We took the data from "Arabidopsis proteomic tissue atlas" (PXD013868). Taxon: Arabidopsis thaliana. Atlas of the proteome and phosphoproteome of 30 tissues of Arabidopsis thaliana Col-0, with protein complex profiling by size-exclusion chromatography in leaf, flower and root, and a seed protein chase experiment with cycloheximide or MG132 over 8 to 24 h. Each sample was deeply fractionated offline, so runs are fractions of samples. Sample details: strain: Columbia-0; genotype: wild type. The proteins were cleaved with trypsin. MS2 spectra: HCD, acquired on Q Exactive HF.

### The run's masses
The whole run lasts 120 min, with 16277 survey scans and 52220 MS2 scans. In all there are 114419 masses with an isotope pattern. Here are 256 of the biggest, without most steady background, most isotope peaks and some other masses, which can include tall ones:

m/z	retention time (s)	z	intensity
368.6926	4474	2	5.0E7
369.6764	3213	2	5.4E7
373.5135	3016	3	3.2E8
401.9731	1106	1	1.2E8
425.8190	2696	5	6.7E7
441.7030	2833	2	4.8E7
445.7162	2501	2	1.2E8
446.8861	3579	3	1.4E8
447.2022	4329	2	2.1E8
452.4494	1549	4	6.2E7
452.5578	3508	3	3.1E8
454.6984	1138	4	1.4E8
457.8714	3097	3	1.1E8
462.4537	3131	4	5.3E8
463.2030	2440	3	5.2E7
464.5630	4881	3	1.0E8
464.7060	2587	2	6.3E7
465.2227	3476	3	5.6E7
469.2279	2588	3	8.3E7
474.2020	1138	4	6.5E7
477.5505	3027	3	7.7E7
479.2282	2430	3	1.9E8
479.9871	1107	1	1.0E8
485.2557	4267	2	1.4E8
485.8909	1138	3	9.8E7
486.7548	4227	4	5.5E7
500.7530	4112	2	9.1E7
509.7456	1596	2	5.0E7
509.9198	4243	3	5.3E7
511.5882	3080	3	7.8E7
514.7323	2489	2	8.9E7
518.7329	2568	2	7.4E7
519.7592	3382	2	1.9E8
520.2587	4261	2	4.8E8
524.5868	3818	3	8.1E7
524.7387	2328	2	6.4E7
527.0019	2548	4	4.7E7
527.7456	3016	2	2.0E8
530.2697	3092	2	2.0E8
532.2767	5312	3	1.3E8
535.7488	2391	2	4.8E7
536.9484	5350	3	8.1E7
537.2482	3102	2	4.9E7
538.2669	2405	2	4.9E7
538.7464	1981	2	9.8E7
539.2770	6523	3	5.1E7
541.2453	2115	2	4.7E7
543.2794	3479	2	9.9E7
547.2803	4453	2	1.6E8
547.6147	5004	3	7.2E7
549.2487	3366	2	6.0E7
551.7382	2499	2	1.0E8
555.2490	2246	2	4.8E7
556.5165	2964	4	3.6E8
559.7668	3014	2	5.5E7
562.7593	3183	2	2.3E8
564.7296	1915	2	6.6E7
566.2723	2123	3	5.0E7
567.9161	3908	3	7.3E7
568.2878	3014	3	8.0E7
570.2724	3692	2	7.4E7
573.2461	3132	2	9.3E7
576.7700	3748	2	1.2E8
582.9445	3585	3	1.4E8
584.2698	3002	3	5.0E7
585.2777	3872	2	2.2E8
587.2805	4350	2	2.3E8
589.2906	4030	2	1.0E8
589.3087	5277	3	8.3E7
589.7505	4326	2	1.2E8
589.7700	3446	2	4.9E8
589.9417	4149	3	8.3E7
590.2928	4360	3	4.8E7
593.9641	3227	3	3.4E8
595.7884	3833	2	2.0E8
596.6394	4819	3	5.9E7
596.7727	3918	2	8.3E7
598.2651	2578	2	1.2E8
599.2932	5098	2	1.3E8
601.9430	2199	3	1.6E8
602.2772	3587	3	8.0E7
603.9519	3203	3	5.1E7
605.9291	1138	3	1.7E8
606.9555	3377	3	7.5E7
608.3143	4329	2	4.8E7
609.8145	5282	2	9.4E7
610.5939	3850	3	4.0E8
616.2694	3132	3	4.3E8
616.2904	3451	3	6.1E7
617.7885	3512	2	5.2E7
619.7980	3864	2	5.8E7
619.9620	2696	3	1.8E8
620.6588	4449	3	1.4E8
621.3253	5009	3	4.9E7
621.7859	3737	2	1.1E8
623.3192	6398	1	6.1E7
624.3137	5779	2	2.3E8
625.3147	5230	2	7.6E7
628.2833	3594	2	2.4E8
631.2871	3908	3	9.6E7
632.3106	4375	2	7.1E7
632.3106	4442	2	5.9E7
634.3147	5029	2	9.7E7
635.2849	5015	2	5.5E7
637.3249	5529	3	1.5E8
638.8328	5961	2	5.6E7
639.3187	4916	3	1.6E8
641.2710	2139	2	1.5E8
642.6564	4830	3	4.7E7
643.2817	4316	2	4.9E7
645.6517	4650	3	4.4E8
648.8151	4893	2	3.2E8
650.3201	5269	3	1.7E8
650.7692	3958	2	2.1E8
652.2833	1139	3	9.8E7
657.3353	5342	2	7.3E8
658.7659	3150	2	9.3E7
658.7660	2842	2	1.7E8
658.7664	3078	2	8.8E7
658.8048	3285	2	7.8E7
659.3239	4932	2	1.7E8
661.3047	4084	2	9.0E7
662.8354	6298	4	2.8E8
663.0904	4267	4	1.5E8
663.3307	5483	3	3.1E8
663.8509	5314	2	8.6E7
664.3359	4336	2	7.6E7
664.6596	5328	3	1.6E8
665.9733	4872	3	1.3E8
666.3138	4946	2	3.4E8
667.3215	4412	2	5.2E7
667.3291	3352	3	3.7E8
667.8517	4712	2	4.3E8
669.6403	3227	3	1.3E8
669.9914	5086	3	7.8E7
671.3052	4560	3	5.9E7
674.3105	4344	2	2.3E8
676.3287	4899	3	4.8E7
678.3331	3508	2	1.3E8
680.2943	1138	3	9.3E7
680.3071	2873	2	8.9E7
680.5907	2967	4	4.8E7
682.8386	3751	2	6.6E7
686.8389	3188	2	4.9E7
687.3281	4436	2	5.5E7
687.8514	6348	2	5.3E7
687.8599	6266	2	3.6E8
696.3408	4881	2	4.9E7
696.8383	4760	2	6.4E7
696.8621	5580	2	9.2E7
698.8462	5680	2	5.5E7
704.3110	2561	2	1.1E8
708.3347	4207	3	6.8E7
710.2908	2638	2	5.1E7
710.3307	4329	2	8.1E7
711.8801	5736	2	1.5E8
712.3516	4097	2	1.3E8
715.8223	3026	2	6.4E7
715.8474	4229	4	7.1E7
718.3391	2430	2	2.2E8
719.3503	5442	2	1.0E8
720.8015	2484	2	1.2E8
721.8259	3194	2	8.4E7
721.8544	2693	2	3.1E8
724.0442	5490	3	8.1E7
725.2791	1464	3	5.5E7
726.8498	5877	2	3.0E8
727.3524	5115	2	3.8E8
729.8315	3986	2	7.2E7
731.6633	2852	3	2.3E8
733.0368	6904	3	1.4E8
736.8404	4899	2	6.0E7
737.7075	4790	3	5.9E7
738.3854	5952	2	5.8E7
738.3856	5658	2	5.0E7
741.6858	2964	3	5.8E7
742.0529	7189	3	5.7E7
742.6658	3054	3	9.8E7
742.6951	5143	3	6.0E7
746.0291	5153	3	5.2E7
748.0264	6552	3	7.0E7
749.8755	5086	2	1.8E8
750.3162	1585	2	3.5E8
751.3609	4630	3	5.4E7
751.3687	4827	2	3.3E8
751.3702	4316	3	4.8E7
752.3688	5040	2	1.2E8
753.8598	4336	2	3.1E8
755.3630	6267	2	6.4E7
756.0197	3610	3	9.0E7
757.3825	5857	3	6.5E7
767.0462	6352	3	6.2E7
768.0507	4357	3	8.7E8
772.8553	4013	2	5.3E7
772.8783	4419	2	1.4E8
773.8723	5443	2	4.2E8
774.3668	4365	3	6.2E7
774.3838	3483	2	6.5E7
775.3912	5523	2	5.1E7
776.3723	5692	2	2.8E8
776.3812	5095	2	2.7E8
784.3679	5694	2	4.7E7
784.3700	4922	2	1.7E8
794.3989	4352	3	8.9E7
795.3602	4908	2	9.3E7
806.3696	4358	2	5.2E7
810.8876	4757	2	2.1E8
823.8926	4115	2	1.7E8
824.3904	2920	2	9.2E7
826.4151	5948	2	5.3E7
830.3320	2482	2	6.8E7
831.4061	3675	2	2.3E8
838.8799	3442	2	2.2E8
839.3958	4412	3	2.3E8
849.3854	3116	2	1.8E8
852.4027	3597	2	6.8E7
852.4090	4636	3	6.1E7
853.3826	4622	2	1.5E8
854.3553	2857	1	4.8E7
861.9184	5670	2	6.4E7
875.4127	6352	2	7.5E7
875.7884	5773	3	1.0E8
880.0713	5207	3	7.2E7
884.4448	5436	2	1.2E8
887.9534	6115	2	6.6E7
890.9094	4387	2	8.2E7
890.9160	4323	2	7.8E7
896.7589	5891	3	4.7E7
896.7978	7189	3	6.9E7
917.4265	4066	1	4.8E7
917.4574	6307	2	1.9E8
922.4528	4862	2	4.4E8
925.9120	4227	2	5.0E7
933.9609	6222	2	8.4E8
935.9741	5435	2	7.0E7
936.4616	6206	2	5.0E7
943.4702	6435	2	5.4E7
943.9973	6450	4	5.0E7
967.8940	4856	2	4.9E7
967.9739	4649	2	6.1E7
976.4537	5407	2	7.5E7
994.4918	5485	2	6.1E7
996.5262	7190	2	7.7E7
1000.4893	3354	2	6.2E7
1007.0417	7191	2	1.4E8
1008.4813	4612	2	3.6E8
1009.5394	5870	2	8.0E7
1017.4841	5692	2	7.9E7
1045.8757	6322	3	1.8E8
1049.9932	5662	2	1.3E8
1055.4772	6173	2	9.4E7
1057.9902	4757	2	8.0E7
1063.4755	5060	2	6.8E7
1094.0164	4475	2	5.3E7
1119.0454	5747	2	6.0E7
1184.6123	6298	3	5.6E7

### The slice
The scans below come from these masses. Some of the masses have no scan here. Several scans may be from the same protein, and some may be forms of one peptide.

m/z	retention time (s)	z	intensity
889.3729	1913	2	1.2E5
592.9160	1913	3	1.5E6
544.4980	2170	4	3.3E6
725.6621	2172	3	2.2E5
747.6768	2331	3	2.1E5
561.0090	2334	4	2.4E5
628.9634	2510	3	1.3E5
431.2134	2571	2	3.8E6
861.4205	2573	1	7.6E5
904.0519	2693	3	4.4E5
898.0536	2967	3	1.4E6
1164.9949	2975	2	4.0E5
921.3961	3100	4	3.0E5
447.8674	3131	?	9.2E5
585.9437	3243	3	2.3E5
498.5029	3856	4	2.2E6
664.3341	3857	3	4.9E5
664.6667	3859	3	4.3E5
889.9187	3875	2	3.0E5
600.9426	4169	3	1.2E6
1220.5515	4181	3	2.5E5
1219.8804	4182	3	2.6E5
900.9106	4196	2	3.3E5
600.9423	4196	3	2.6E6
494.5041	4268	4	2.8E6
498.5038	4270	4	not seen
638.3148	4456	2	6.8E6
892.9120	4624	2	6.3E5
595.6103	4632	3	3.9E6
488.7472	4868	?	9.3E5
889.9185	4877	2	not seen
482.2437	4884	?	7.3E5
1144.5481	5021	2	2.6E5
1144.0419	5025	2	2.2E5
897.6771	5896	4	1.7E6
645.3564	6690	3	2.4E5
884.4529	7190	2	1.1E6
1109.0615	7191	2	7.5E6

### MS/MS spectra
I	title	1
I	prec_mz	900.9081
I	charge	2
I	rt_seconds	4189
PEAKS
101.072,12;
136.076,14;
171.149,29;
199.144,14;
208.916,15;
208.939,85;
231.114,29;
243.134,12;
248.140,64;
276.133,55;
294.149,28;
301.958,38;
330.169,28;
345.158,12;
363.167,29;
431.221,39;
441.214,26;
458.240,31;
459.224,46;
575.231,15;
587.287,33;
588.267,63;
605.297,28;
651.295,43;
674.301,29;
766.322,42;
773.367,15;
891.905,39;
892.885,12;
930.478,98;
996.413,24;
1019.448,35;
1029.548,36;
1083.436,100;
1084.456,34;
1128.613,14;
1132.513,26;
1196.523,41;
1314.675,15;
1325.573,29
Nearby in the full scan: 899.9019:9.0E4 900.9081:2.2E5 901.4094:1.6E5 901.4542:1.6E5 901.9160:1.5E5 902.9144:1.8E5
First choice: QFSLEISTEN[Deamidated]GYHM[Oxidation]K (very high, 99%)
Peak labels: 294.15 (y2); 651.30 (y5); 766.32 (y6); 996.41 (y8); 1083.44 (y9); 1196.52 (y10); 1325.57 (y11); 276.13 (b2); 363.17 (b3); 605.30 (b5); 1019.45 (y9-CH4SO); 345.16 (b3-H2O); 458.24 (b4-H2O); 459.22 (b4-NH3); 587.29 (b5-H2O); 588.27 (b5-NH3); 1132.51 (b10-H2O); 101.07 (a1); 248.14 (a2); 891.91 (precursor-H2O++); 243.13 (LE internal); 330.17 (SLE internal); 136.08 (Imm-Y)

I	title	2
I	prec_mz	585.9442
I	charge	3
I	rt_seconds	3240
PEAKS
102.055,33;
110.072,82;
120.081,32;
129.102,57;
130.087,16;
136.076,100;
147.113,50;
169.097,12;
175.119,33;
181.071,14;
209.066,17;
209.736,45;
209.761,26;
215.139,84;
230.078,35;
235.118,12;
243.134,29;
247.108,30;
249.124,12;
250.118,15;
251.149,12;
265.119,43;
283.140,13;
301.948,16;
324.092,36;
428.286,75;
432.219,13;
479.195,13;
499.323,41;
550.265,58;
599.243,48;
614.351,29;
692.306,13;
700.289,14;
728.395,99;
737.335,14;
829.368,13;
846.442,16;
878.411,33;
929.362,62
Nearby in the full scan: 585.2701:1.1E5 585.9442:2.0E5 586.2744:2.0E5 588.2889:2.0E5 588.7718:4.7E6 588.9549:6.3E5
First choice: HIC[Carbamidomethyl]GMTGDGVNDAPALK (very high, 99%)
Peak labels: 147.11 (y1); 428.29 (y4); 499.32 (y5); 614.35 (y6); 728.40 (y7); 251.15 (b2); 599.24 (b5); 700.29 (b6); 929.36 (b9); 129.10 (y1-H2O); 130.09 (y1-NH3); 878.41 (precursor++); 230.08 (GDG internal); 110.07 (Imm-H)

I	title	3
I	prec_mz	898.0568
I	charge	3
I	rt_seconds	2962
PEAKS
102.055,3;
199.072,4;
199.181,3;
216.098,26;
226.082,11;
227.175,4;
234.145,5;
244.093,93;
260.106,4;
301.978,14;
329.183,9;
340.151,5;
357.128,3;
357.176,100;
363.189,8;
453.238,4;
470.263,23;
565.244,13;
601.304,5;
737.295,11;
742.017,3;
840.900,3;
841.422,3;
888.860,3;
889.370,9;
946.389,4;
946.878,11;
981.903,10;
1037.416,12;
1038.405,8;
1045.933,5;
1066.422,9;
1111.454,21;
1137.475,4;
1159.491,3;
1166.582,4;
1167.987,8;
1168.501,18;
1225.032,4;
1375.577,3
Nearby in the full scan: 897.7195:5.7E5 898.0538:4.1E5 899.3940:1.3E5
First choice: NEILMQADSQADTHANSQGDSDESK isolated at M+1 (very high, 99%)
Peak labels: 234.15 (y2); 363.19 (y3); 565.24 (y5); 737.30 (y7); 1066.42 (y10); 1137.48 (y11); 1375.58 (y13); 888.86 (y17++); 946.39 (y18++); 981.90 (y19++); 1045.93 (y20++); 1111.45 (y21++); 1167.99 (y22++); 244.09 (b2); 357.18 (b3); 470.26 (b4); 601.30 (b5); 1037.42 (y20-NH3++); 1159.49 (y22-NH3++); 226.08 (b2-H2O); 340.15 (b3-NH3); 453.24 (b4-NH3); 216.10 (a2); 329.18 (a3); 199.18 (IL-CO internal); 227.18 (IL internal); 260.11 (MQ internal); 102.06 (Imm-E)

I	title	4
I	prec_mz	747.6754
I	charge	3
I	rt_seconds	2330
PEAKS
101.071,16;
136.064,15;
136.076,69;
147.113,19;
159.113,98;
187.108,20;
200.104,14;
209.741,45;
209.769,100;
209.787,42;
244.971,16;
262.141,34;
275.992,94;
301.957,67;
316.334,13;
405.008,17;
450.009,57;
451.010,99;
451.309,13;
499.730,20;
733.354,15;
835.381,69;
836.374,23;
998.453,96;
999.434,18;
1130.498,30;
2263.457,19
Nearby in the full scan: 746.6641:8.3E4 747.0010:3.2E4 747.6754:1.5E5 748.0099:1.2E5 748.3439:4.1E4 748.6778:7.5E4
First choice: SVDDKQEEAQIYGGESKDDK (high, 90%)
Peak labels: 147.11 (y1); 262.14 (y2); 835.38 (y8); 998.45 (y9); 499.73 (y9++); 187.11 (b2); 1130.50 (b10); 159.11 (a2); 101.07 (Imm-Q); 136.08 (Imm-Y)

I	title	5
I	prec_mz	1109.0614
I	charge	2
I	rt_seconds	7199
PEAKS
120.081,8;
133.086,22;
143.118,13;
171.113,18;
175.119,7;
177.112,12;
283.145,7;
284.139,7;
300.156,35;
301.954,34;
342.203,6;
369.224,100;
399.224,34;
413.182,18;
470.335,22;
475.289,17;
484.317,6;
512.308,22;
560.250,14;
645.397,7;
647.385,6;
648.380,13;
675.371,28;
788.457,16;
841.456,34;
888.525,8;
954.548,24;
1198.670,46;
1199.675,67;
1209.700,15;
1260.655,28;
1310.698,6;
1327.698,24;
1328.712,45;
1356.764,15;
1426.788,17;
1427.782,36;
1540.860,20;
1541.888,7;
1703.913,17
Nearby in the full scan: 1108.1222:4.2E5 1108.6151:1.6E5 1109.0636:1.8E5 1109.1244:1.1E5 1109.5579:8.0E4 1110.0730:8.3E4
First choice: ESSGSPWEFVGVLPLFDPPR isolated at M+1 (high, 85%)
Peak labels: 175.12 (y1); 369.22 (y3); 841.46 (y7); 954.55 (y8); 1209.70 (y11); 1356.76 (y12); 413.18 (PWE internal); 560.25 (PWEF internal); 120.08 (Imm-F)

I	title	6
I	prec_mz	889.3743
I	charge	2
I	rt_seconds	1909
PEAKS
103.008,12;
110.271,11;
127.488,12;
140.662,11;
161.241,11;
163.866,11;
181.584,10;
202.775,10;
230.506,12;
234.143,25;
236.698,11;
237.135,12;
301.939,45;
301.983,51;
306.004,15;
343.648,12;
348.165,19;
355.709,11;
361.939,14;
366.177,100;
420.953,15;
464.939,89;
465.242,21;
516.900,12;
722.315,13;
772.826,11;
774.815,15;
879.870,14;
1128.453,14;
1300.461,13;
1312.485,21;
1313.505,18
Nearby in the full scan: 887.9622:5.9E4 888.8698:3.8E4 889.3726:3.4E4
First choice: EVHVGDSTN[Deamidated]DNNMESK isolated at M+1 (moderate, 70%)
Peak labels: 234.14 (y2); 722.32 (y6); 1312.49 (y12); 774.82 (y14++); 366.18 (b3); 465.24 (b4); 348.17 (b3-H2O); 879.87 (precursor-H2O++)

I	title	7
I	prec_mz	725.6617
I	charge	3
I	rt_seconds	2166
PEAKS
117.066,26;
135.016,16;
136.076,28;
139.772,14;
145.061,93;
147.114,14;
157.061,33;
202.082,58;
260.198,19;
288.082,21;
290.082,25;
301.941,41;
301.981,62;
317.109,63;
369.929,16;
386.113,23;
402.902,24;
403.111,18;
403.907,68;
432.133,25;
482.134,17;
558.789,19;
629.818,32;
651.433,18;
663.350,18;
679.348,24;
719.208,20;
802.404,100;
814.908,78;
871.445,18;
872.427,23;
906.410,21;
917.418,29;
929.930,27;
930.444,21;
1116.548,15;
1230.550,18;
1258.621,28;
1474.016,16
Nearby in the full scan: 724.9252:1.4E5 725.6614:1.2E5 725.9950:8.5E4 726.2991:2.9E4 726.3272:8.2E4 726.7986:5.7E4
First choice: SGGDDDGDVVAASASAHHEHIK (very high, 99%)
Peak labels: 147.11 (y1); 260.20 (y2); 663.35 (y5); 871.45 (y7); 1116.55 (y10); 558.79 (y10++); 1258.62 (y12); 629.82 (y12++); 679.35 (y13++); 814.91 (y16++); 872.43 (y17++); 929.93 (y18++); 145.06 (b2); 202.08 (b3); 317.11 (b4); 432.13 (b5); 719.21 (b8); 117.07 (a2); 288.08 (GDD internal); 403.11 (GDDD internal)

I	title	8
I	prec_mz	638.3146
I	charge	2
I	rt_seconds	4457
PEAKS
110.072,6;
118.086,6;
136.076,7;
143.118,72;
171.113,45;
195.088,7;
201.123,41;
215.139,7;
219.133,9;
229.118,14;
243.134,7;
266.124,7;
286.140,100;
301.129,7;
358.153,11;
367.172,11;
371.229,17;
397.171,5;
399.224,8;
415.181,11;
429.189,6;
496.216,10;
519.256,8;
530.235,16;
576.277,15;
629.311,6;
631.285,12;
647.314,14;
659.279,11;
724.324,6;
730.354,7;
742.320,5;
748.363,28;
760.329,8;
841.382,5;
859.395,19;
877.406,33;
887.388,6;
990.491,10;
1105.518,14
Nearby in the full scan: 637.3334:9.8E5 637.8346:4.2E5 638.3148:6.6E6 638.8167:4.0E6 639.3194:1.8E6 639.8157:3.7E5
First choice: GLDIETAGHYTV (very high, 99%)
Peak labels: 118.09 (y1); 219.13 (y2); 519.26 (y4); 576.28 (y5); 647.31 (y6); 748.36 (y7); 877.41 (y8); 990.49 (y9); 1105.52 (y10); 171.11 (b2); 286.14 (b3); 399.22 (b4); 629.31 (b6); 201.12 (y2-H2O); 730.35 (y7-H2O); 859.40 (y8-H2O); 143.12 (a2); 371.23 (a4); 195.09 (GH internal); 215.14 (IE-CO internal); 229.12 (LD internal); 243.13 (IE internal); 266.12 (AGH internal); 301.13 (HY internal); 358.15 (GHY internal); 367.17 (TAGH internal); 429.19 (AGHY internal); 110.07 (Imm-H); 136.08 (Imm-Y)

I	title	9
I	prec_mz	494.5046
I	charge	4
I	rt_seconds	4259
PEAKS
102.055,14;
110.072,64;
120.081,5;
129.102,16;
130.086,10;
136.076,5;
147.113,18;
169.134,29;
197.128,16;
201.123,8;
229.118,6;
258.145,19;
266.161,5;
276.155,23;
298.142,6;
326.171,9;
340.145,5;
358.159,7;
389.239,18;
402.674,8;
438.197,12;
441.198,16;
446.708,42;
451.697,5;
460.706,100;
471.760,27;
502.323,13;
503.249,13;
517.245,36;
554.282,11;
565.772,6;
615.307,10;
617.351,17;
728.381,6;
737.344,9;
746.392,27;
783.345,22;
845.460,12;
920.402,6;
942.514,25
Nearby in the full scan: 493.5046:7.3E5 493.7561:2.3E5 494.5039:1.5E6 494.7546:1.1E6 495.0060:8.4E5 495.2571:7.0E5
First choice: HKDEAMAHIPVEDLIEK (very high, 99%)
Peak labels: 147.11 (y1); 276.16 (y2); 389.24 (y3); 502.32 (y4); 617.35 (y5); 746.39 (y6); 845.46 (y7); 942.51 (y8); 471.76 (y8++); 266.16 (b2); 783.35 (b7); 920.40 (b8); 460.71 (b8++); 517.25 (b9++); 565.77 (b10++); 615.31 (b11++); 737.34 (b13++); 129.10 (y1-H2O); 130.09 (y1-NH3); 258.15 (y2-H2O); 728.38 (y6-H2O); 451.70 (b8-H2O++); 169.13 (PV-CO internal); 197.13 (PV internal); 201.12 (VE-CO internal); 229.12 (VE internal); 326.17 (PVE internal); 340.15 (MAH internal); 358.16 (EDL internal); 441.20 (PVED internal); 554.28 (PVEDL internal); 102.06 (Imm-E); 110.07 (Imm-H)

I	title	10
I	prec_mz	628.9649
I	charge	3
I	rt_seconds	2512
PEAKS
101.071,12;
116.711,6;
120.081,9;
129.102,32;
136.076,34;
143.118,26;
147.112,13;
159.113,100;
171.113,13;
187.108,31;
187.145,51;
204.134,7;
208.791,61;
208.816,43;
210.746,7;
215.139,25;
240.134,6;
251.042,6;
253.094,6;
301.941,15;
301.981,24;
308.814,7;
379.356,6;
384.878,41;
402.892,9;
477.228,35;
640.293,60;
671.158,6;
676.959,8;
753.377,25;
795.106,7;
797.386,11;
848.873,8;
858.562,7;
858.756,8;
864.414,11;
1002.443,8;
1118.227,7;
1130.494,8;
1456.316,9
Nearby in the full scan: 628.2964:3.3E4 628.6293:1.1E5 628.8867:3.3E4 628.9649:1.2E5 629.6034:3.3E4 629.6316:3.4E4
First choice: SVDDKQEEAQIYGGESK isolated at M+2 (high, 90%)
Peak labels: 147.11 (y1); 477.23 (y5); 640.29 (y6); 753.38 (y7); 187.11 (b2); 1002.44 (b9); 1130.49 (b10); 129.10 (y1-H2O); 864.41 (y8-NH3); 159.11 (a2); 101.07 (Imm-Q); 136.08 (Imm-Y)

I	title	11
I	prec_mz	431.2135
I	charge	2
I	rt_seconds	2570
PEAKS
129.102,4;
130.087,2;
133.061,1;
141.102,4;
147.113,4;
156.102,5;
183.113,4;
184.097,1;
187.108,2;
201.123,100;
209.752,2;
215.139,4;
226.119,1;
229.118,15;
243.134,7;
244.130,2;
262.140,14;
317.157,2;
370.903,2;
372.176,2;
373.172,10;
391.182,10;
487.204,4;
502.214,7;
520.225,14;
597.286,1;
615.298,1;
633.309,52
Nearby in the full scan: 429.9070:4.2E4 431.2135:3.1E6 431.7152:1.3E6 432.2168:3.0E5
First choice: DILEEDK (very high, 99%)
Peak labels: 147.11 (y1); 262.14 (y2); 391.18 (y3); 520.23 (y4); 633.31 (y5); 317.16 (y5++); 229.12 (b2); 129.10 (y1-H2O); 130.09 (y1-NH3); 244.13 (y2-H2O); 373.17 (y3-H2O); 502.21 (y4-H2O); 615.30 (y5-H2O); 201.12 (a2); 215.14 (LE-CO internal); 243.13 (LE internal); 372.18 (LEE internal); 487.20 (LEED internal)

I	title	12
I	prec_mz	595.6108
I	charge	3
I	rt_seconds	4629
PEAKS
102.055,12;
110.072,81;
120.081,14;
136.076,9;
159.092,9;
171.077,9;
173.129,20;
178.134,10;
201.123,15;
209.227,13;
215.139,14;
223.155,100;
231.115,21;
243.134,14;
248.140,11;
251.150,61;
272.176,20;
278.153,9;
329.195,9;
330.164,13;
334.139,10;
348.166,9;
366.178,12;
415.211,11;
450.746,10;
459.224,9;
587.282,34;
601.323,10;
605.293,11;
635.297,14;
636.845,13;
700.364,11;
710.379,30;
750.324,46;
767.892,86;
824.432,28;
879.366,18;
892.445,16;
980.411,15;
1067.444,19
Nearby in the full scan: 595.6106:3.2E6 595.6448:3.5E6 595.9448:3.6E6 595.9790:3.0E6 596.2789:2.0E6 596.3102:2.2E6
Relative to scan 1, this peptide measures about 15.99 Da lighter. Shared peaks include that scan's b5. Shifted by that mass: scan 1's y2 to 278.15, y5 to 635.30, y6 to 750.32, y8 to 980.41, y9 to 1067.44.
First choice: QFSLEISTEN[Deamidated]GYHMK (very high, 99%)
Peak labels: 278.15 (y2); 415.21 (y3); 635.30 (y5); 750.32 (y6); 879.37 (y7); 980.41 (y8); 1067.44 (y9); 605.29 (b5); 459.22 (b4-NH3); 587.28 (b5-H2O); 700.36 (b6-H2O); 248.14 (a2); 330.16 (SLE internal); 102.06 (Imm-E); 110.07 (Imm-H); 120.08 (Imm-F); 136.08 (Imm-Y)

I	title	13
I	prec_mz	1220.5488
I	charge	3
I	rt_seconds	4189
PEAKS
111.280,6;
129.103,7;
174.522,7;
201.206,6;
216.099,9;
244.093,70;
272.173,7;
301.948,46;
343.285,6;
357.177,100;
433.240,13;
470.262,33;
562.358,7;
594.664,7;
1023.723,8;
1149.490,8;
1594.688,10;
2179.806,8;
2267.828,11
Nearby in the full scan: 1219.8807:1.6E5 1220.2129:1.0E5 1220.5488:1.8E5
First choice: NEILMQADSQADSQTDSDESKNEILM[Oxidation]QADSQAK isolated at M+3 (low, 45%) / NEILM[Oxidation]QADSQADSQTDSDESKNEILMQADSQAK isolated at M+3 (very low, 10%)
Peak labels (first sequence): 433.24 (y4); 244.09 (b2); 357.18 (b3); 470.26 (b4); 129.10 (y1-H2O); 216.10 (a2)

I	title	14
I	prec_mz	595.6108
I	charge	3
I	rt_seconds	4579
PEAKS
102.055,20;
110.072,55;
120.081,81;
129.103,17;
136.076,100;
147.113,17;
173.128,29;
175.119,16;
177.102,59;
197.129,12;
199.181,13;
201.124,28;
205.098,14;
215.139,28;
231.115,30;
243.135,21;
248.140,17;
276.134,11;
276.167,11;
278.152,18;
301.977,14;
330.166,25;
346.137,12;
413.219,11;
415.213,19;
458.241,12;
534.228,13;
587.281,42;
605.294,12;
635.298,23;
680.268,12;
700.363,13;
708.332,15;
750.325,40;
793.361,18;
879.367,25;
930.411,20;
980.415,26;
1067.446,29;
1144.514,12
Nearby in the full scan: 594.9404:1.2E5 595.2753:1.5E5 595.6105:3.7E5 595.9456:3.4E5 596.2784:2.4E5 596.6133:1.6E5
Same precursor as scan 12. Recurring here: that scan's b5, y2, y3, y5, y6, y7, y8 and y9.
First choice: QFSLEISTEN[Deamidated]GYHMK (very high, 99%)
Peak labels: 147.11 (y1); 278.15 (y2); 415.21 (y3); 635.30 (y5); 750.33 (y6); 879.37 (y7); 980.42 (y8); 1067.45 (y9); 534.23 (y9++); 276.13 (b2); 605.29 (b5); 129.10 (y1-H2O); 346.14 (b3-NH3); 458.24 (b4-H2O); 587.28 (b5-H2O); 700.36 (b6-H2O); 248.14 (a2); 173.13 (SL-CO internal); 201.12 (SL internal); 215.14 (LE-CO internal); 243.14 (LE internal); 330.17 (SLE internal); 102.06 (Imm-E); 110.07 (Imm-H); 120.08 (Imm-F); 136.08 (Imm-Y)

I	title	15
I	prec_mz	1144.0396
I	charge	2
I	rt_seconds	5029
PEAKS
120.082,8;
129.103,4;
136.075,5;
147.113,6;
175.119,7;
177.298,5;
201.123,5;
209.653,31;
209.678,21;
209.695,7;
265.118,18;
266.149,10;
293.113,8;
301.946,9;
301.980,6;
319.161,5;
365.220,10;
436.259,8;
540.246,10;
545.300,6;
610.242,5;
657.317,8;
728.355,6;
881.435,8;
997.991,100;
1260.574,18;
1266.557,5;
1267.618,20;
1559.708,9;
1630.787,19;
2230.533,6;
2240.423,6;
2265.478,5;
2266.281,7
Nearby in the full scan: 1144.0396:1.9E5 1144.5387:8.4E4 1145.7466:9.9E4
First choice: EYPPAVAAEVTYDASEFKGDK (high, 90%)
Peak labels: 147.11 (y1); 319.16 (y3); 881.44 (y8); 1260.57 (y11); 1559.71 (y14); 997.99 (y19++); 293.11 (b2); 657.32 (b6); 728.36 (b7); 129.10 (y1-H2O); 540.25 (b5-H2O); 265.12 (a2); 201.12 (VT internal); 266.15 (PPA internal); 365.22 (PPAV internal); 120.08 (Imm-F); 136.08 (Imm-Y)

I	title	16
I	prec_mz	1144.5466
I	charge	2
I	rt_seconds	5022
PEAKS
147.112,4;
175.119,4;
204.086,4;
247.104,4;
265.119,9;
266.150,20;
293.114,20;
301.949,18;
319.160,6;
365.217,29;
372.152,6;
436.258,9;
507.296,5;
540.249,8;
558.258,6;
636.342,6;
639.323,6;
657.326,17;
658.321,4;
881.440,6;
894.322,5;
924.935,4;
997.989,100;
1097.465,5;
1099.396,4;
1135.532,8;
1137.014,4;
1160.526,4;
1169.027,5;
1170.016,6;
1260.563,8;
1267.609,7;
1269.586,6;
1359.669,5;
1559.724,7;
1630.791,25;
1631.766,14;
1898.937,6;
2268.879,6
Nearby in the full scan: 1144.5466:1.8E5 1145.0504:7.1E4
First choice: EYPPAVAAEVTYDASEFKGDK isolated at M+1 (high, 90%)
Peak labels: 147.11 (y1); 319.16 (y3); 881.44 (y8); 1260.56 (y11); 1559.72 (y14); 997.99 (y19++); 293.11 (b2); 558.26 (b5); 657.33 (b6); 372.15 (b3-H2O); 540.25 (b5-H2O); 639.32 (b6-H2O); 265.12 (a2); 1135.53 (precursor-NH3++); 266.15 (PPA internal); 365.22 (PPAV internal); 436.26 (PPAVA internal); 507.30 (PPAVAA internal)

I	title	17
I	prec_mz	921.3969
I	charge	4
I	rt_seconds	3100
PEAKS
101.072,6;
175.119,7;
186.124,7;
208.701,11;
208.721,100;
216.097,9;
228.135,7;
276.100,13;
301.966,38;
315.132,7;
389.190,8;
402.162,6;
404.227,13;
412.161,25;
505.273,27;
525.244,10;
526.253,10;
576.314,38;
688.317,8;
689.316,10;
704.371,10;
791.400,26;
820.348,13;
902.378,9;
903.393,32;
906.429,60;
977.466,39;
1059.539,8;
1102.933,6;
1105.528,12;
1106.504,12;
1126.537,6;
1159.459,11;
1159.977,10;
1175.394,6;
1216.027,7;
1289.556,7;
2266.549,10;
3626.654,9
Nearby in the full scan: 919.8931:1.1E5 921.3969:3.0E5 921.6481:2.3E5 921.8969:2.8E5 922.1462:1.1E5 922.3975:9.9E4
First choice: ADSQADSHSDSQADSDESKNEILM[Oxidation]QADSQATTQR (high, 90%)
Peak labels: 175.12 (y1); 404.23 (y3); 505.27 (y4); 576.31 (y5); 704.37 (y6); 791.40 (y7); 906.43 (y8); 977.47 (y9); 1105.53 (y10); 402.16 (b4); 1102.93 (b21++); 1159.46 (b22++); 1216.03 (b23++); 216.10 (SQ internal); 276.10 (M[Oxidation]Q internal); 315.13 (QAD internal); 101.07 (Imm-Q)

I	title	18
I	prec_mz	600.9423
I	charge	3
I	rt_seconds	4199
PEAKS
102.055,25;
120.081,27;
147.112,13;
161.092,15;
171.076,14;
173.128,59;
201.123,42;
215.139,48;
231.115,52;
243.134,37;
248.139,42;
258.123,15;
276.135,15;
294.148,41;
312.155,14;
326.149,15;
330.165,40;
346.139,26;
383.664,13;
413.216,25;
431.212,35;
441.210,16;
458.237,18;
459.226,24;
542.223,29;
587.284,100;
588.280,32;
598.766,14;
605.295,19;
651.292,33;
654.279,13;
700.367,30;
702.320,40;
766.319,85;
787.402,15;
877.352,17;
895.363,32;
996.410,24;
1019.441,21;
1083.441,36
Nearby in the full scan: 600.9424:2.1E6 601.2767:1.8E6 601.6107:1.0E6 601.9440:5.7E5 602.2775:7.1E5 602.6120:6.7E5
The same neutral mass as scan 1, in a different charge state and at about the same time. Shared peaks include scan 1's b2, b5, y2, y5, y6, y8 and y9.
First choice: QFSLEISTEN[Deamidated]GYHM[Oxidation]K (very high, 99%)
Peak labels: 147.11 (y1); 294.15 (y2); 651.29 (y5); 326.15 (y5++); 766.32 (y6); 383.66 (y6++); 895.36 (y7); 996.41 (y8); 1083.44 (y9); 542.22 (y9++); 598.77 (y10++); 276.14 (b2); 605.30 (b5); 702.32 (y6-CH4SO); 877.35 (y7-H2O); 1019.44 (y9-CH4SO); 654.28 (y11-H2O++); 258.12 (b2-H2O); 346.14 (b3-NH3); 458.24 (b4-H2O); 459.23 (b4-NH3); 587.28 (b5-H2O); 700.37 (b6-H2O); 787.40 (b7-H2O); 248.14 (a2); 173.13 (SL-CO internal); 201.12 (SL internal); 215.14 (LE-CO internal); 243.13 (LE internal); 312.16 (SLE-H2O internal); 330.17 (SLE internal); 431.21 (EIST internal); 102.06 (Imm-E); 120.08 (Imm-F)

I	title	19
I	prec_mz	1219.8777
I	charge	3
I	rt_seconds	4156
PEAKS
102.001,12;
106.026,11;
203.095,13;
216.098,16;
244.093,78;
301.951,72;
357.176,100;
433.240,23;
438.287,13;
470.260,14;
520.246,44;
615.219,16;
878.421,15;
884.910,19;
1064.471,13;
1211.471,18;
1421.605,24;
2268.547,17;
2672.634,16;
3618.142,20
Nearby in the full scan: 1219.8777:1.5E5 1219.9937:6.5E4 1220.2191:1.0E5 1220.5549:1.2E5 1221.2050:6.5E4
First choice: NEILM[Oxidation]QADSQADSETDSDESKNEILMQADSQAK (very low, 35%) / NEILMQADSQADSETDSDESKNEILM[Oxidation]QADSQAK (very low, 20%)
Peak labels (first sequence): 433.24 (y4); 1421.61 (y26++); 244.09 (b2); 357.18 (b3); 470.26 (b4); 216.10 (a2)

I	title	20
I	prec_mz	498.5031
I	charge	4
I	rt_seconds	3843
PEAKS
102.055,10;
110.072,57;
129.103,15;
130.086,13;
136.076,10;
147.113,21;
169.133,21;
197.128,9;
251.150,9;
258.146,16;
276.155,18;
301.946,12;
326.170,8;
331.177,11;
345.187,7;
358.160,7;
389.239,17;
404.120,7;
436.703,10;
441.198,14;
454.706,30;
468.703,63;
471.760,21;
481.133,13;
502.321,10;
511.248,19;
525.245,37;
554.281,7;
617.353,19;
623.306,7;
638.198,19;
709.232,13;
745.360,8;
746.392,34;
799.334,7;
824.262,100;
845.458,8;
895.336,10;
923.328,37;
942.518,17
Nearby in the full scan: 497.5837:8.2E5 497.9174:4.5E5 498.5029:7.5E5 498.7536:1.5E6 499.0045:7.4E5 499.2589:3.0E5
Compared with scan 9, the neutral mass is about 15.99 Da heavier. Shared peaks include that scan's y2, y3, y4, y5, y6, y7, y8 and y8++. Moved by the same mass, divided by the ion's charge: that scan's b7 to 799.33, b8++ to 468.70, b9++ to 525.25, b11++ to 623.31.
First choice: HKDEAM[Oxidation]AHIPVEDLIEK (very high, 99%)
Peak labels: 147.11 (y1); 276.16 (y2); 389.24 (y3); 502.32 (y4); 617.35 (y5); 746.39 (y6); 845.46 (y7); 942.52 (y8); 471.76 (y8++); 799.33 (b7); 468.70 (b8++); 525.25 (b9++); 623.31 (b11++); 129.10 (y1-H2O); 130.09 (y1-NH3); 258.15 (y2-H2O); 169.13 (PV-CO internal); 197.13 (PV internal); 251.15 (HI internal); 326.17 (PVE internal); 358.16 (EDL internal); 441.20 (PVED internal); 554.28 (PVEDL internal); 102.06 (Imm-E); 110.07 (Imm-H)

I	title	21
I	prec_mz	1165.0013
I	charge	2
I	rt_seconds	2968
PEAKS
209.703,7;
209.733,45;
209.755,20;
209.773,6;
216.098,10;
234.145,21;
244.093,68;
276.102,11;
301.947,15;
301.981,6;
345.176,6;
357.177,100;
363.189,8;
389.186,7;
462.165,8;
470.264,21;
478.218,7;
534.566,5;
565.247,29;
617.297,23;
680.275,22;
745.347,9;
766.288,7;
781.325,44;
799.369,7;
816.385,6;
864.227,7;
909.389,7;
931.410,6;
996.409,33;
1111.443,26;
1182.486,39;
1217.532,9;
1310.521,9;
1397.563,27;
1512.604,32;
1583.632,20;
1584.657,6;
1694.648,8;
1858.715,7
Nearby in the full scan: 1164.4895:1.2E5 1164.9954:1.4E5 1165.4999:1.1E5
First choice: NEILM[Oxidation]QADSQADSQTDSDESK isolated at M+1 (very high, 99%)
Peak labels: 234.15 (y2); 363.19 (y3); 478.22 (y4); 565.25 (y5); 680.28 (y6); 781.33 (y7); 909.39 (y8); 996.41 (y9); 1111.44 (y10); 1182.49 (y11); 1310.52 (y12); 1397.56 (y13); 1512.60 (y14); 1583.63 (y15); 1858.72 (y17); 244.09 (b2); 357.18 (b3); 470.26 (b4); 617.30 (b5); 745.35 (b6); 816.39 (b7); 931.41 (b8); 1217.53 (b11); 345.18 (y3-H2O); 1694.65 (y16-NH3); 799.37 (b7-NH3); 216.10 (a2); 276.10 (M[Oxidation]Q internal); 389.19 (LM[Oxidation]Q internal); 462.17 (M[Oxidation]QAD internal)

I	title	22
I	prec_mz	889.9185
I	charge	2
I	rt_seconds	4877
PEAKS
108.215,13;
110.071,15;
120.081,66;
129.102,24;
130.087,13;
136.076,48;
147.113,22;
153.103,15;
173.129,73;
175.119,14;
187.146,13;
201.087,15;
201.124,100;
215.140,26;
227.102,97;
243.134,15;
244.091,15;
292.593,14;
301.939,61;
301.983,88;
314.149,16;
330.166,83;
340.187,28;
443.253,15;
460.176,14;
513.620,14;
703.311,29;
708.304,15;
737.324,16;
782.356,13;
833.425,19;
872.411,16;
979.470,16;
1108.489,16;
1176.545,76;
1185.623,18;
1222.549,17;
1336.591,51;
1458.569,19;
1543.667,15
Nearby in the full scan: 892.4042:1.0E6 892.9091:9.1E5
First choice: TVEINGGEELSTEEGSK (very high, 99%)
Peak labels: 147.11 (y1); 737.32 (y7); 979.47 (y9); 1108.49 (y10); 1222.55 (y12); 1336.59 (y13); 201.12 (b2); 330.17 (b3); 443.25 (b4); 129.10 (y1-H2O); 130.09 (y1-NH3); 782.36 (b8-H2O); 173.13 (a2); 244.09 (GGE internal)

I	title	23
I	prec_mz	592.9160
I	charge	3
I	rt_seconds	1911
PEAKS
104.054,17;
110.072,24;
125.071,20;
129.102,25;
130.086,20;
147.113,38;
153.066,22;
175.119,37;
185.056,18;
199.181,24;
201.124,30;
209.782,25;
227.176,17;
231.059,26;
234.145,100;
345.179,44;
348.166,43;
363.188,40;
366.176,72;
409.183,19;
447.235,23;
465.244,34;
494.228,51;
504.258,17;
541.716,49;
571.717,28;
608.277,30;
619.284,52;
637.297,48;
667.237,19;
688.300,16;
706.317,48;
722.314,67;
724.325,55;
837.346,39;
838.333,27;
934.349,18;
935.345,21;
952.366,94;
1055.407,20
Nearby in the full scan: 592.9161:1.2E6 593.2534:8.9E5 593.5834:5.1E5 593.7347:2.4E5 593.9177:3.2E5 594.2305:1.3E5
First choice: EVHVGDSTN[Deamidated]DNNMESK (high, 95%)
Peak labels: 147.11 (y1); 234.15 (y2); 363.19 (y3); 494.23 (y4); 608.28 (y5); 722.31 (y6); 837.35 (y7); 952.37 (y8); 366.18 (b3); 465.24 (b4); 637.30 (b6); 724.33 (b7); 129.10 (y1-H2O); 130.09 (y1-NH3); 345.18 (y3-H2O); 934.35 (y8-H2O); 935.35 (y8-NH3); 348.17 (b3-H2O); 447.24 (b4-H2O); 504.26 (b5-H2O); 619.28 (b6-H2O); 706.32 (b7-H2O); 201.12 (a2); 231.06 (N[Deamidated]D internal); 409.18 (HVGD internal); 104.05 (Imm-M); 110.07 (Imm-H)

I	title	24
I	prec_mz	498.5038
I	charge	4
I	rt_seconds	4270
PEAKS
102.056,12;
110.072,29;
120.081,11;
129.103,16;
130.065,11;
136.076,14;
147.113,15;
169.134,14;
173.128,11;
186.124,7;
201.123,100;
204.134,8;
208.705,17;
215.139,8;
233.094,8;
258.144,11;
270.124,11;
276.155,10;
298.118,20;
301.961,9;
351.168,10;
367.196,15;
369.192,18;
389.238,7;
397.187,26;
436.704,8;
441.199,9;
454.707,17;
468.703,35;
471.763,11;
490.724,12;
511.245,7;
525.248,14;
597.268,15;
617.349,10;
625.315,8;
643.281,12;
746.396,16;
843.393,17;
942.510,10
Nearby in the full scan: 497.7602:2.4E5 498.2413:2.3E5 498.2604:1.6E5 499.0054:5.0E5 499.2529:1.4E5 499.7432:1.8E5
The same precursor as scan 20, but 7 min later. Shared peaks include scan 20's b9++, y1, y2, y3, y5, y6, y8 and y8++.
First choice: HKDEAM[Oxidation]AHIPVEDLIEK (high, 90%)
Peak labels: 147.11 (y1); 276.16 (y2); 389.24 (y3); 617.35 (y5); 746.40 (y6); 942.51 (y8); 471.76 (y8++); 468.70 (b8++); 525.25 (b9++); 129.10 (y1-H2O); 258.14 (y2-H2O); 441.20 (PVED internal); 102.06 (Imm-E); 110.07 (Imm-H)

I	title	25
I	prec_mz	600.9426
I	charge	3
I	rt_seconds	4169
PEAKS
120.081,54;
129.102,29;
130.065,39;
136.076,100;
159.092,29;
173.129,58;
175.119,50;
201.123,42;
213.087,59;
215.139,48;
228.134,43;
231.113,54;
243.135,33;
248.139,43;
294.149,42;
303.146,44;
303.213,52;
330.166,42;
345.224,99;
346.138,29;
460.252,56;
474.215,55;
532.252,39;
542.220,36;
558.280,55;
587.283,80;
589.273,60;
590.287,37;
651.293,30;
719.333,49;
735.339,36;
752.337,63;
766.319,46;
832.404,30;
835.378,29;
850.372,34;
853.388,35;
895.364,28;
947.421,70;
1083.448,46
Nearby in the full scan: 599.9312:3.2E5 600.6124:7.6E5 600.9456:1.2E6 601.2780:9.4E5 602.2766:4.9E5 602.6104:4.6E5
Same precursor as scan 18. Shared peaks include that scan's y2, y5, y6, y7, y9 and y9++.
First choice: QFSLEISTEN[Deamidated]GYHM[Oxidation]K (high, 90%)
Peak labels: 294.15 (y2); 651.29 (y5); 766.32 (y6); 895.36 (y7); 1083.45 (y9); 542.22 (y9++); 129.10 (y1-H2O); 346.14 (b3-NH3); 587.28 (b5-H2O); 248.14 (a2); 330.17 (SLE internal); 120.08 (Imm-F); 136.08 (Imm-Y)

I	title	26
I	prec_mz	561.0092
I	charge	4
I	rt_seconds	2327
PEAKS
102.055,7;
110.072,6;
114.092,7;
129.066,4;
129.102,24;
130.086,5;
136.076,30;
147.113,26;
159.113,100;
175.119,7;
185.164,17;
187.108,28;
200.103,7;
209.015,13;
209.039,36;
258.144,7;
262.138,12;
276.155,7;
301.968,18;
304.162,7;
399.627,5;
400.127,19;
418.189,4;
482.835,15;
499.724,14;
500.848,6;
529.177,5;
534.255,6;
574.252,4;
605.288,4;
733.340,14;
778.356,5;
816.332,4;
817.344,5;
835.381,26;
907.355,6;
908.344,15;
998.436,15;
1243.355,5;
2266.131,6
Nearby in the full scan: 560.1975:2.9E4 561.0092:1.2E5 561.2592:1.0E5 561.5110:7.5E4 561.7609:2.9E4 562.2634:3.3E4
The same neutral mass as scan 4, at another charge and at about the same time. Shared peaks include that scan's b2, y1, y2, y8, y9 and y9++.
First choice: SVDDKQEEAQIYGGESKDDK (high, 90%)
Peak labels: 147.11 (y1); 262.14 (y2); 778.36 (y7); 835.38 (y8); 418.19 (y8++); 998.44 (y9); 499.72 (y9++); 187.11 (b2); 129.10 (y1-H2O); 130.09 (y1-NH3); 159.11 (a2); 200.10 (AQ internal); 102.06 (Imm-E); 136.08 (Imm-Y)

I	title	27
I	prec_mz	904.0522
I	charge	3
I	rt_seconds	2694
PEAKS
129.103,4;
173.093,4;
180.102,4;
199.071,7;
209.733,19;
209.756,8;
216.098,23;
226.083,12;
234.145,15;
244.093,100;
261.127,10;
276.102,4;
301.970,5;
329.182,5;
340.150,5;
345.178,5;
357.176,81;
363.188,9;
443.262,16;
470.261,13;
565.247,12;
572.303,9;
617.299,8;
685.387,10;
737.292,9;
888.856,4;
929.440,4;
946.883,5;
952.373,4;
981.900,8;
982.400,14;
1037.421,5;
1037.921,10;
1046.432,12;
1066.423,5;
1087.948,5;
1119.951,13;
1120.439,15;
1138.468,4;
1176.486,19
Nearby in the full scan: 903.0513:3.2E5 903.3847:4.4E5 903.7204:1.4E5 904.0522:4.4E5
First choice: NEILM[Oxidation]Q[Deamidated]ADSQADTHANSQGDSDESK isolated at M+2 (low, 50%) / NEILM[Oxidation]QADSQ[Deamidated]ADTHANSQGDSDESK isolated at M+2 (very low, 15%) / NEILM[Oxidation]QADSQADTHAN[Deamidated]SQGDSDESK isolated at M+2 (very low, 10%) / NEILM[Oxidation]QADSQADTHANSQGDSDESK isolated at M+3 (very low, 10%)
Peak labels (first sequence): 234.15 (y2); 363.19 (y3); 565.25 (y5); 737.29 (y7); 952.37 (y9); 1066.42 (y10); 888.86 (y17++); 981.90 (y19++); 1046.43 (y20++); 1119.95 (y21++); 1176.49 (y22++); 244.09 (b2); 357.18 (b3); 470.26 (b4); 617.30 (b5); 129.10 (y1-H2O); 345.18 (y3-H2O); 173.09 (y3-H2O++); 1120.44 (y11-NH3); 1037.42 (y20-H2O++); 1037.92 (y20-NH3++); 226.08 (b2-H2O); 340.15 (b3-NH3); 216.10 (a2); 329.18 (a3); 261.13 (LM[Oxidation] internal); 982.40 (y19++ iso1)

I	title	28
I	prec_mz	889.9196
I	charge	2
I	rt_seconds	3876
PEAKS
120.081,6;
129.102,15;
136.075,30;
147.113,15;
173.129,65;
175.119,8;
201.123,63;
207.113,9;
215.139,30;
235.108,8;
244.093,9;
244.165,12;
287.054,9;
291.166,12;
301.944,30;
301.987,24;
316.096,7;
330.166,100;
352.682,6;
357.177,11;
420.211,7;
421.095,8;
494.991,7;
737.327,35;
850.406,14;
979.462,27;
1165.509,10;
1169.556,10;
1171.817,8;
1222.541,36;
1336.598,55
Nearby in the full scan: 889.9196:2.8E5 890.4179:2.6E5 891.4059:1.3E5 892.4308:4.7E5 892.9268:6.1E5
The same precursor as scan 22, but 17 min earlier. Recurring here: scan 22's b2, b3, y1, y7, y9, y12 and y13.
First choice: TVEINGGEELSTEEGSK (very high, 99%)
Peak labels: 147.11 (y1); 291.17 (y3); 420.21 (y4); 737.33 (y7); 850.41 (y8); 979.46 (y9); 1165.51 (y11); 1222.54 (y12); 1336.60 (y13); 201.12 (b2); 330.17 (b3); 129.10 (y1-H2O); 173.13 (a2); 244.09 (GGE internal); 357.18 (EIN internal)

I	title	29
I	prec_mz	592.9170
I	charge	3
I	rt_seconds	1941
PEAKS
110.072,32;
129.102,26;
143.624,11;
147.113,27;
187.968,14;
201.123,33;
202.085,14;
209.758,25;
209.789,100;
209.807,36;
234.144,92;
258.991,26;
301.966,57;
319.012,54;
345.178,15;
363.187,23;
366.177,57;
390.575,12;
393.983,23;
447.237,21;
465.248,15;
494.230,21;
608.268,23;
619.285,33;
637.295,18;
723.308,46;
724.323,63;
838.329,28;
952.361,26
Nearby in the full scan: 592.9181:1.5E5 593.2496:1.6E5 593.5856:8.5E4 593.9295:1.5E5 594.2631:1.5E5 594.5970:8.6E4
Same precursor as scan 23. A modification may sit on another residue here, which would move the fragments between the two sites. Recurring here: that scan's b6, b7, y1, y2, y3, y4, y5 and y8.
First choice: EVHVGDSTNDN[Deamidated]NMESK (high, 85%) / EVHVGDSTNDNN[Deamidated]MESK (very low, 10%)
Peak labels (first sequence): 147.11 (y1); 234.14 (y2); 363.19 (y3); 494.23 (y4); 608.27 (y5); 723.31 (y6); 838.33 (y7); 952.36 (y8); 366.18 (b3); 465.25 (b4); 637.30 (b6); 724.32 (b7); 129.10 (y1-H2O); 345.18 (y3-H2O); 447.24 (b4-H2O); 619.29 (b6-H2O); 201.12 (a2); 110.07 (Imm-H)

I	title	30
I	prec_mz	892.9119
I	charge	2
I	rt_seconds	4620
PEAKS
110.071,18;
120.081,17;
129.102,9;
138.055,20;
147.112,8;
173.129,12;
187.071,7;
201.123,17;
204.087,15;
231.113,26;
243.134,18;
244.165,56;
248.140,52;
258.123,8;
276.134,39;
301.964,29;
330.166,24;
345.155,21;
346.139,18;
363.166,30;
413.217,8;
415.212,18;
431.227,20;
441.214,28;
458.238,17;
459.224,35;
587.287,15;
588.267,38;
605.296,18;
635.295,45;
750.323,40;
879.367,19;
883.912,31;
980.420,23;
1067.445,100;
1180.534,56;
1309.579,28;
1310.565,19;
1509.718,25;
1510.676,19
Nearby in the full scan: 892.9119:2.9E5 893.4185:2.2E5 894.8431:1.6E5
Same neutral mass as scan 12, in a different charge state and at about the same time. The peaks in common include that scan's b5, y3, y5, y6, y7, y8 and y9.
First choice: QFSLEISTEN[Deamidated]GYHMK (very high, 99%)
Peak labels: 147.11 (y1); 415.21 (y3); 635.30 (y5); 750.32 (y6); 879.37 (y7); 980.42 (y8); 1067.45 (y9); 1180.53 (y10); 1309.58 (y11); 276.13 (b2); 363.17 (b3); 605.30 (b5); 129.10 (y1-H2O); 258.12 (b2-H2O); 345.16 (b3-H2O); 346.14 (b3-NH3); 458.24 (b4-H2O); 459.22 (b4-NH3); 587.29 (b5-H2O); 588.27 (b5-NH3); 248.14 (a2); 883.91 (precursor-H2O++); 173.13 (SL-CO internal); 201.12 (SL internal); 243.13 (LE internal); 330.17 (SLE internal); 110.07 (Imm-H); 120.08 (Imm-F)

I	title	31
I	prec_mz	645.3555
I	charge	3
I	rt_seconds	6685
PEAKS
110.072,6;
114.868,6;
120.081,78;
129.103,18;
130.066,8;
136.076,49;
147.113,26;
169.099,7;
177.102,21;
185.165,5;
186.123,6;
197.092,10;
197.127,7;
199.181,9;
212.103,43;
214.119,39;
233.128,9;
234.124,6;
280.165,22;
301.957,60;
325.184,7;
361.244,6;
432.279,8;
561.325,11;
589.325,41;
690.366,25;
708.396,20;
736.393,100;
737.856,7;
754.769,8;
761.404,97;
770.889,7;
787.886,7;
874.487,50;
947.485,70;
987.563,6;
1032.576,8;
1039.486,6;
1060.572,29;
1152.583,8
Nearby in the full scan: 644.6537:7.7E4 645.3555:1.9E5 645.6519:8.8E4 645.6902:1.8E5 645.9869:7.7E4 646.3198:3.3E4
First choice: RVWFFPNILAEEATLK (very high, 99%)
Peak labels: 147.11 (y1); 361.24 (y3); 432.28 (y4); 561.33 (y5); 690.37 (y6); 761.40 (y7); 874.49 (y8); 987.56 (y9); 589.33 (b4); 736.39 (b5); 947.49 (b7); 1060.57 (b8); 129.10 (y1-H2O); 120.08 (b2-NH3++); 708.40 (a5); 1032.58 (a8); 212.10 (PN internal); 325.18 (PNI internal)

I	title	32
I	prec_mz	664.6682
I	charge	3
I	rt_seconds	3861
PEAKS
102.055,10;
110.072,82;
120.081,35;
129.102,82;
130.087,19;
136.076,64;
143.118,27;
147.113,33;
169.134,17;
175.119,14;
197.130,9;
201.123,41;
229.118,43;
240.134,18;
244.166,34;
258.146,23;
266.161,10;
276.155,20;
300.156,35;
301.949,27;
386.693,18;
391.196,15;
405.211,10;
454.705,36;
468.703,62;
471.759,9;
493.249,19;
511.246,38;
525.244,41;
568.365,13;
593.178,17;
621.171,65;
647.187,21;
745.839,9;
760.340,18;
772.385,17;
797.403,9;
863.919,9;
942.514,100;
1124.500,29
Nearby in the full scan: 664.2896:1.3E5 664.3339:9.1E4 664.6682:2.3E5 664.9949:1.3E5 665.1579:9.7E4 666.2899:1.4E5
First choice: HKDEAM[Oxidation]AHIPVEDLIEK isolated at M+1 (high, 90%)
Peak labels: 147.11 (y1); 276.16 (y2); 942.51 (y8); 471.76 (y8++); 266.16 (b2); 468.70 (b8++); 525.24 (b9++); 129.10 (y1-H2O); 130.09 (y1-NH3); 258.15 (y2-H2O); 102.06 (Imm-E); 110.07 (Imm-H)

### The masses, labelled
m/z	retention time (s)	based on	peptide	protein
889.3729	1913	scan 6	EVHVGDSTN[Deamidated]DNNMESK isolated at M+1 (uncertain)	Transmembrane protein, putative (DUF1216) (Q9LH98), if the peptide is right
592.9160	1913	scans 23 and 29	EVHVGDSTN[Deamidated]DNNMESK	Transmembrane protein, putative (DUF1216) (Q9LH98)
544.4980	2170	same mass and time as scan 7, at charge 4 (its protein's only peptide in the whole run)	SGGDDDGDVVAASASAHHEHIK	PHOS32 (rests on one peptide)
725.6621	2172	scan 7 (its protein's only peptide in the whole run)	SGGDDDGDVVAASASAHHEHIK	PHOS32 (rests on one peptide)
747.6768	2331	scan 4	SVDDKQEEAQIYGGESKDDK	Transmembrane protein, putative (DUF1216) (Q9LH98)
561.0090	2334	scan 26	SVDDKQEEAQIYGGESKDDK	Transmembrane protein, putative (DUF1216) (Q9LH98)
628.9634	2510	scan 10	SVDDKQEEAQIYGGESK isolated at M+2	Transmembrane protein, putative (DUF1216) (Q9LH98)
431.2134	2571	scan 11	DILEEDK	Translocation protein SEC62 (A0A654F964)
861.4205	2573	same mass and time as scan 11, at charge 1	DILEEDK	Translocation protein SEC62 (A0A654F964)
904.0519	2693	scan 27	NEILM[Oxidation]Q[Deamidated]ADSQADTHANSQGDSDESK isolated at M+2 (uncertain)	Transmembrane protein, putative (DUF1216) (Q9LH98)
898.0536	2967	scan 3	NEILMQADSQADTHANSQGDSDESK isolated at M+1	Transmembrane protein, putative (DUF1216) (Q9LH98)
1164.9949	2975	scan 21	NEILM[Oxidation]QADSQADSQTDSDESK isolated at M+1	Transmembrane protein, putative (DUF1216) (Q9LH98)
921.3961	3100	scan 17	ADSQADSHSDSQADSDESKNEILM[Oxidation]QADSQATTQR	Transmembrane protein, putative (DUF1216) (Q9LH98)
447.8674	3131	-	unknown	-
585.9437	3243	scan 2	HIC[Carbamidomethyl]GMTGDGVNDAPALK	AHA3 (or a close relative)
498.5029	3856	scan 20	HKDEAM[Oxidation]AHIPVEDLIEK	AHA3
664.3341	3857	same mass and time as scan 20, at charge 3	HKDEAM[Oxidation]AHIPVEDLIEK	AHA3
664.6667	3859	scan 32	HKDEAM[Oxidation]AHIPVEDLIEK isolated at M+1	AHA3
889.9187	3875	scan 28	TVEINGGEELSTEEGSK	Transmembrane protein, putative (DUF1216) (Q9LH98)
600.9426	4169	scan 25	QFSLEISTEN[Deamidated]GYHM[Oxidation]K	Transmembrane protein, putative (DUF1216) (Q9LH98)
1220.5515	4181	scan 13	NEILMQADSQADSQTDSDESKNEILM[Oxidation]QADSQAK isolated at M+3 (only a guess)	Transmembrane protein, putative (DUF1216) (Q9LH98), if the peptide is right
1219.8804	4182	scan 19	NEILM[Oxidation]QADSQADSETDSDESKNEILMQADSQAK (only a guess)	Transmembrane protein, putative (DUF1216) (Q9LH98) (or a close relative), if the peptide is right
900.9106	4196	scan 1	QFSLEISTEN[Deamidated]GYHM[Oxidation]K	Transmembrane protein, putative (DUF1216) (Q9LH98)
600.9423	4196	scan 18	QFSLEISTEN[Deamidated]GYHM[Oxidation]K	Transmembrane protein, putative (DUF1216) (Q9LH98)
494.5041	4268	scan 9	HKDEAMAHIPVEDLIEK	AHA3
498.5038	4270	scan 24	HKDEAM[Oxidation]AHIPVEDLIEK	AHA3
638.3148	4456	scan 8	GLDIETAGHYTV	AHA3
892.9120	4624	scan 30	QFSLEISTEN[Deamidated]GYHMK	Transmembrane protein, putative (DUF1216) (Q9LH98)
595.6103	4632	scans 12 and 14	QFSLEISTEN[Deamidated]GYHMK	Transmembrane protein, putative (DUF1216) (Q9LH98)
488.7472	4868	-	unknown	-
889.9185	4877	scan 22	TVEINGGEELSTEEGSK	Transmembrane protein, putative (DUF1216) (Q9LH98)
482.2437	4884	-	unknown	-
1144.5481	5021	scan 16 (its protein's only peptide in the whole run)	EYPPAVAAEVTYDASEFKGDK isolated at M+1	SOUL-1 (rests on one peptide)
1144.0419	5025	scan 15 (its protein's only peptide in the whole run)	EYPPAVAAEVTYDASEFKGDK	SOUL-1 (rests on one peptide)
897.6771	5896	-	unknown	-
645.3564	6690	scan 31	RVWFFPNILAEEATLK	Translocation protein SEC62 (A0A654F964)
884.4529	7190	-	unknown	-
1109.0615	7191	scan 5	ESSGSPWEFVGVLPLFDPPR isolated at M+1	AHA3

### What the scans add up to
- Scans 1, 3, 4, 10, 12, 14, 17, 18, 21, 22, 23, 25, 26, 27, 28, 29 and 30: 8 peptides of Transmembrane protein, putative (DUF1216) (At3g28770, Q9LH98). These scans cover residues 661-676, 725-744, 1284-1317, 1500-1545, 1659-1675 and 2032-2046 of its 2081 residues. Scans 6, 13 and 19 may belong here too.
- Scans 2, 5, 8, 9, 20, 24 and 32: 4 peptides of ATPase 3, plasma membrane-type (AHA3, P20431). These scans cover residues 472-491, 542-558, 582-598 and 938-949 of its 949 residues. 1 of the peptides could also come from a close relative.
- Scans 11 and 31: 2 peptides of Translocation protein SEC62 (At3g20920, A0A654F964). These scans cover residues 87-93 and 222-237 of its 365 residues.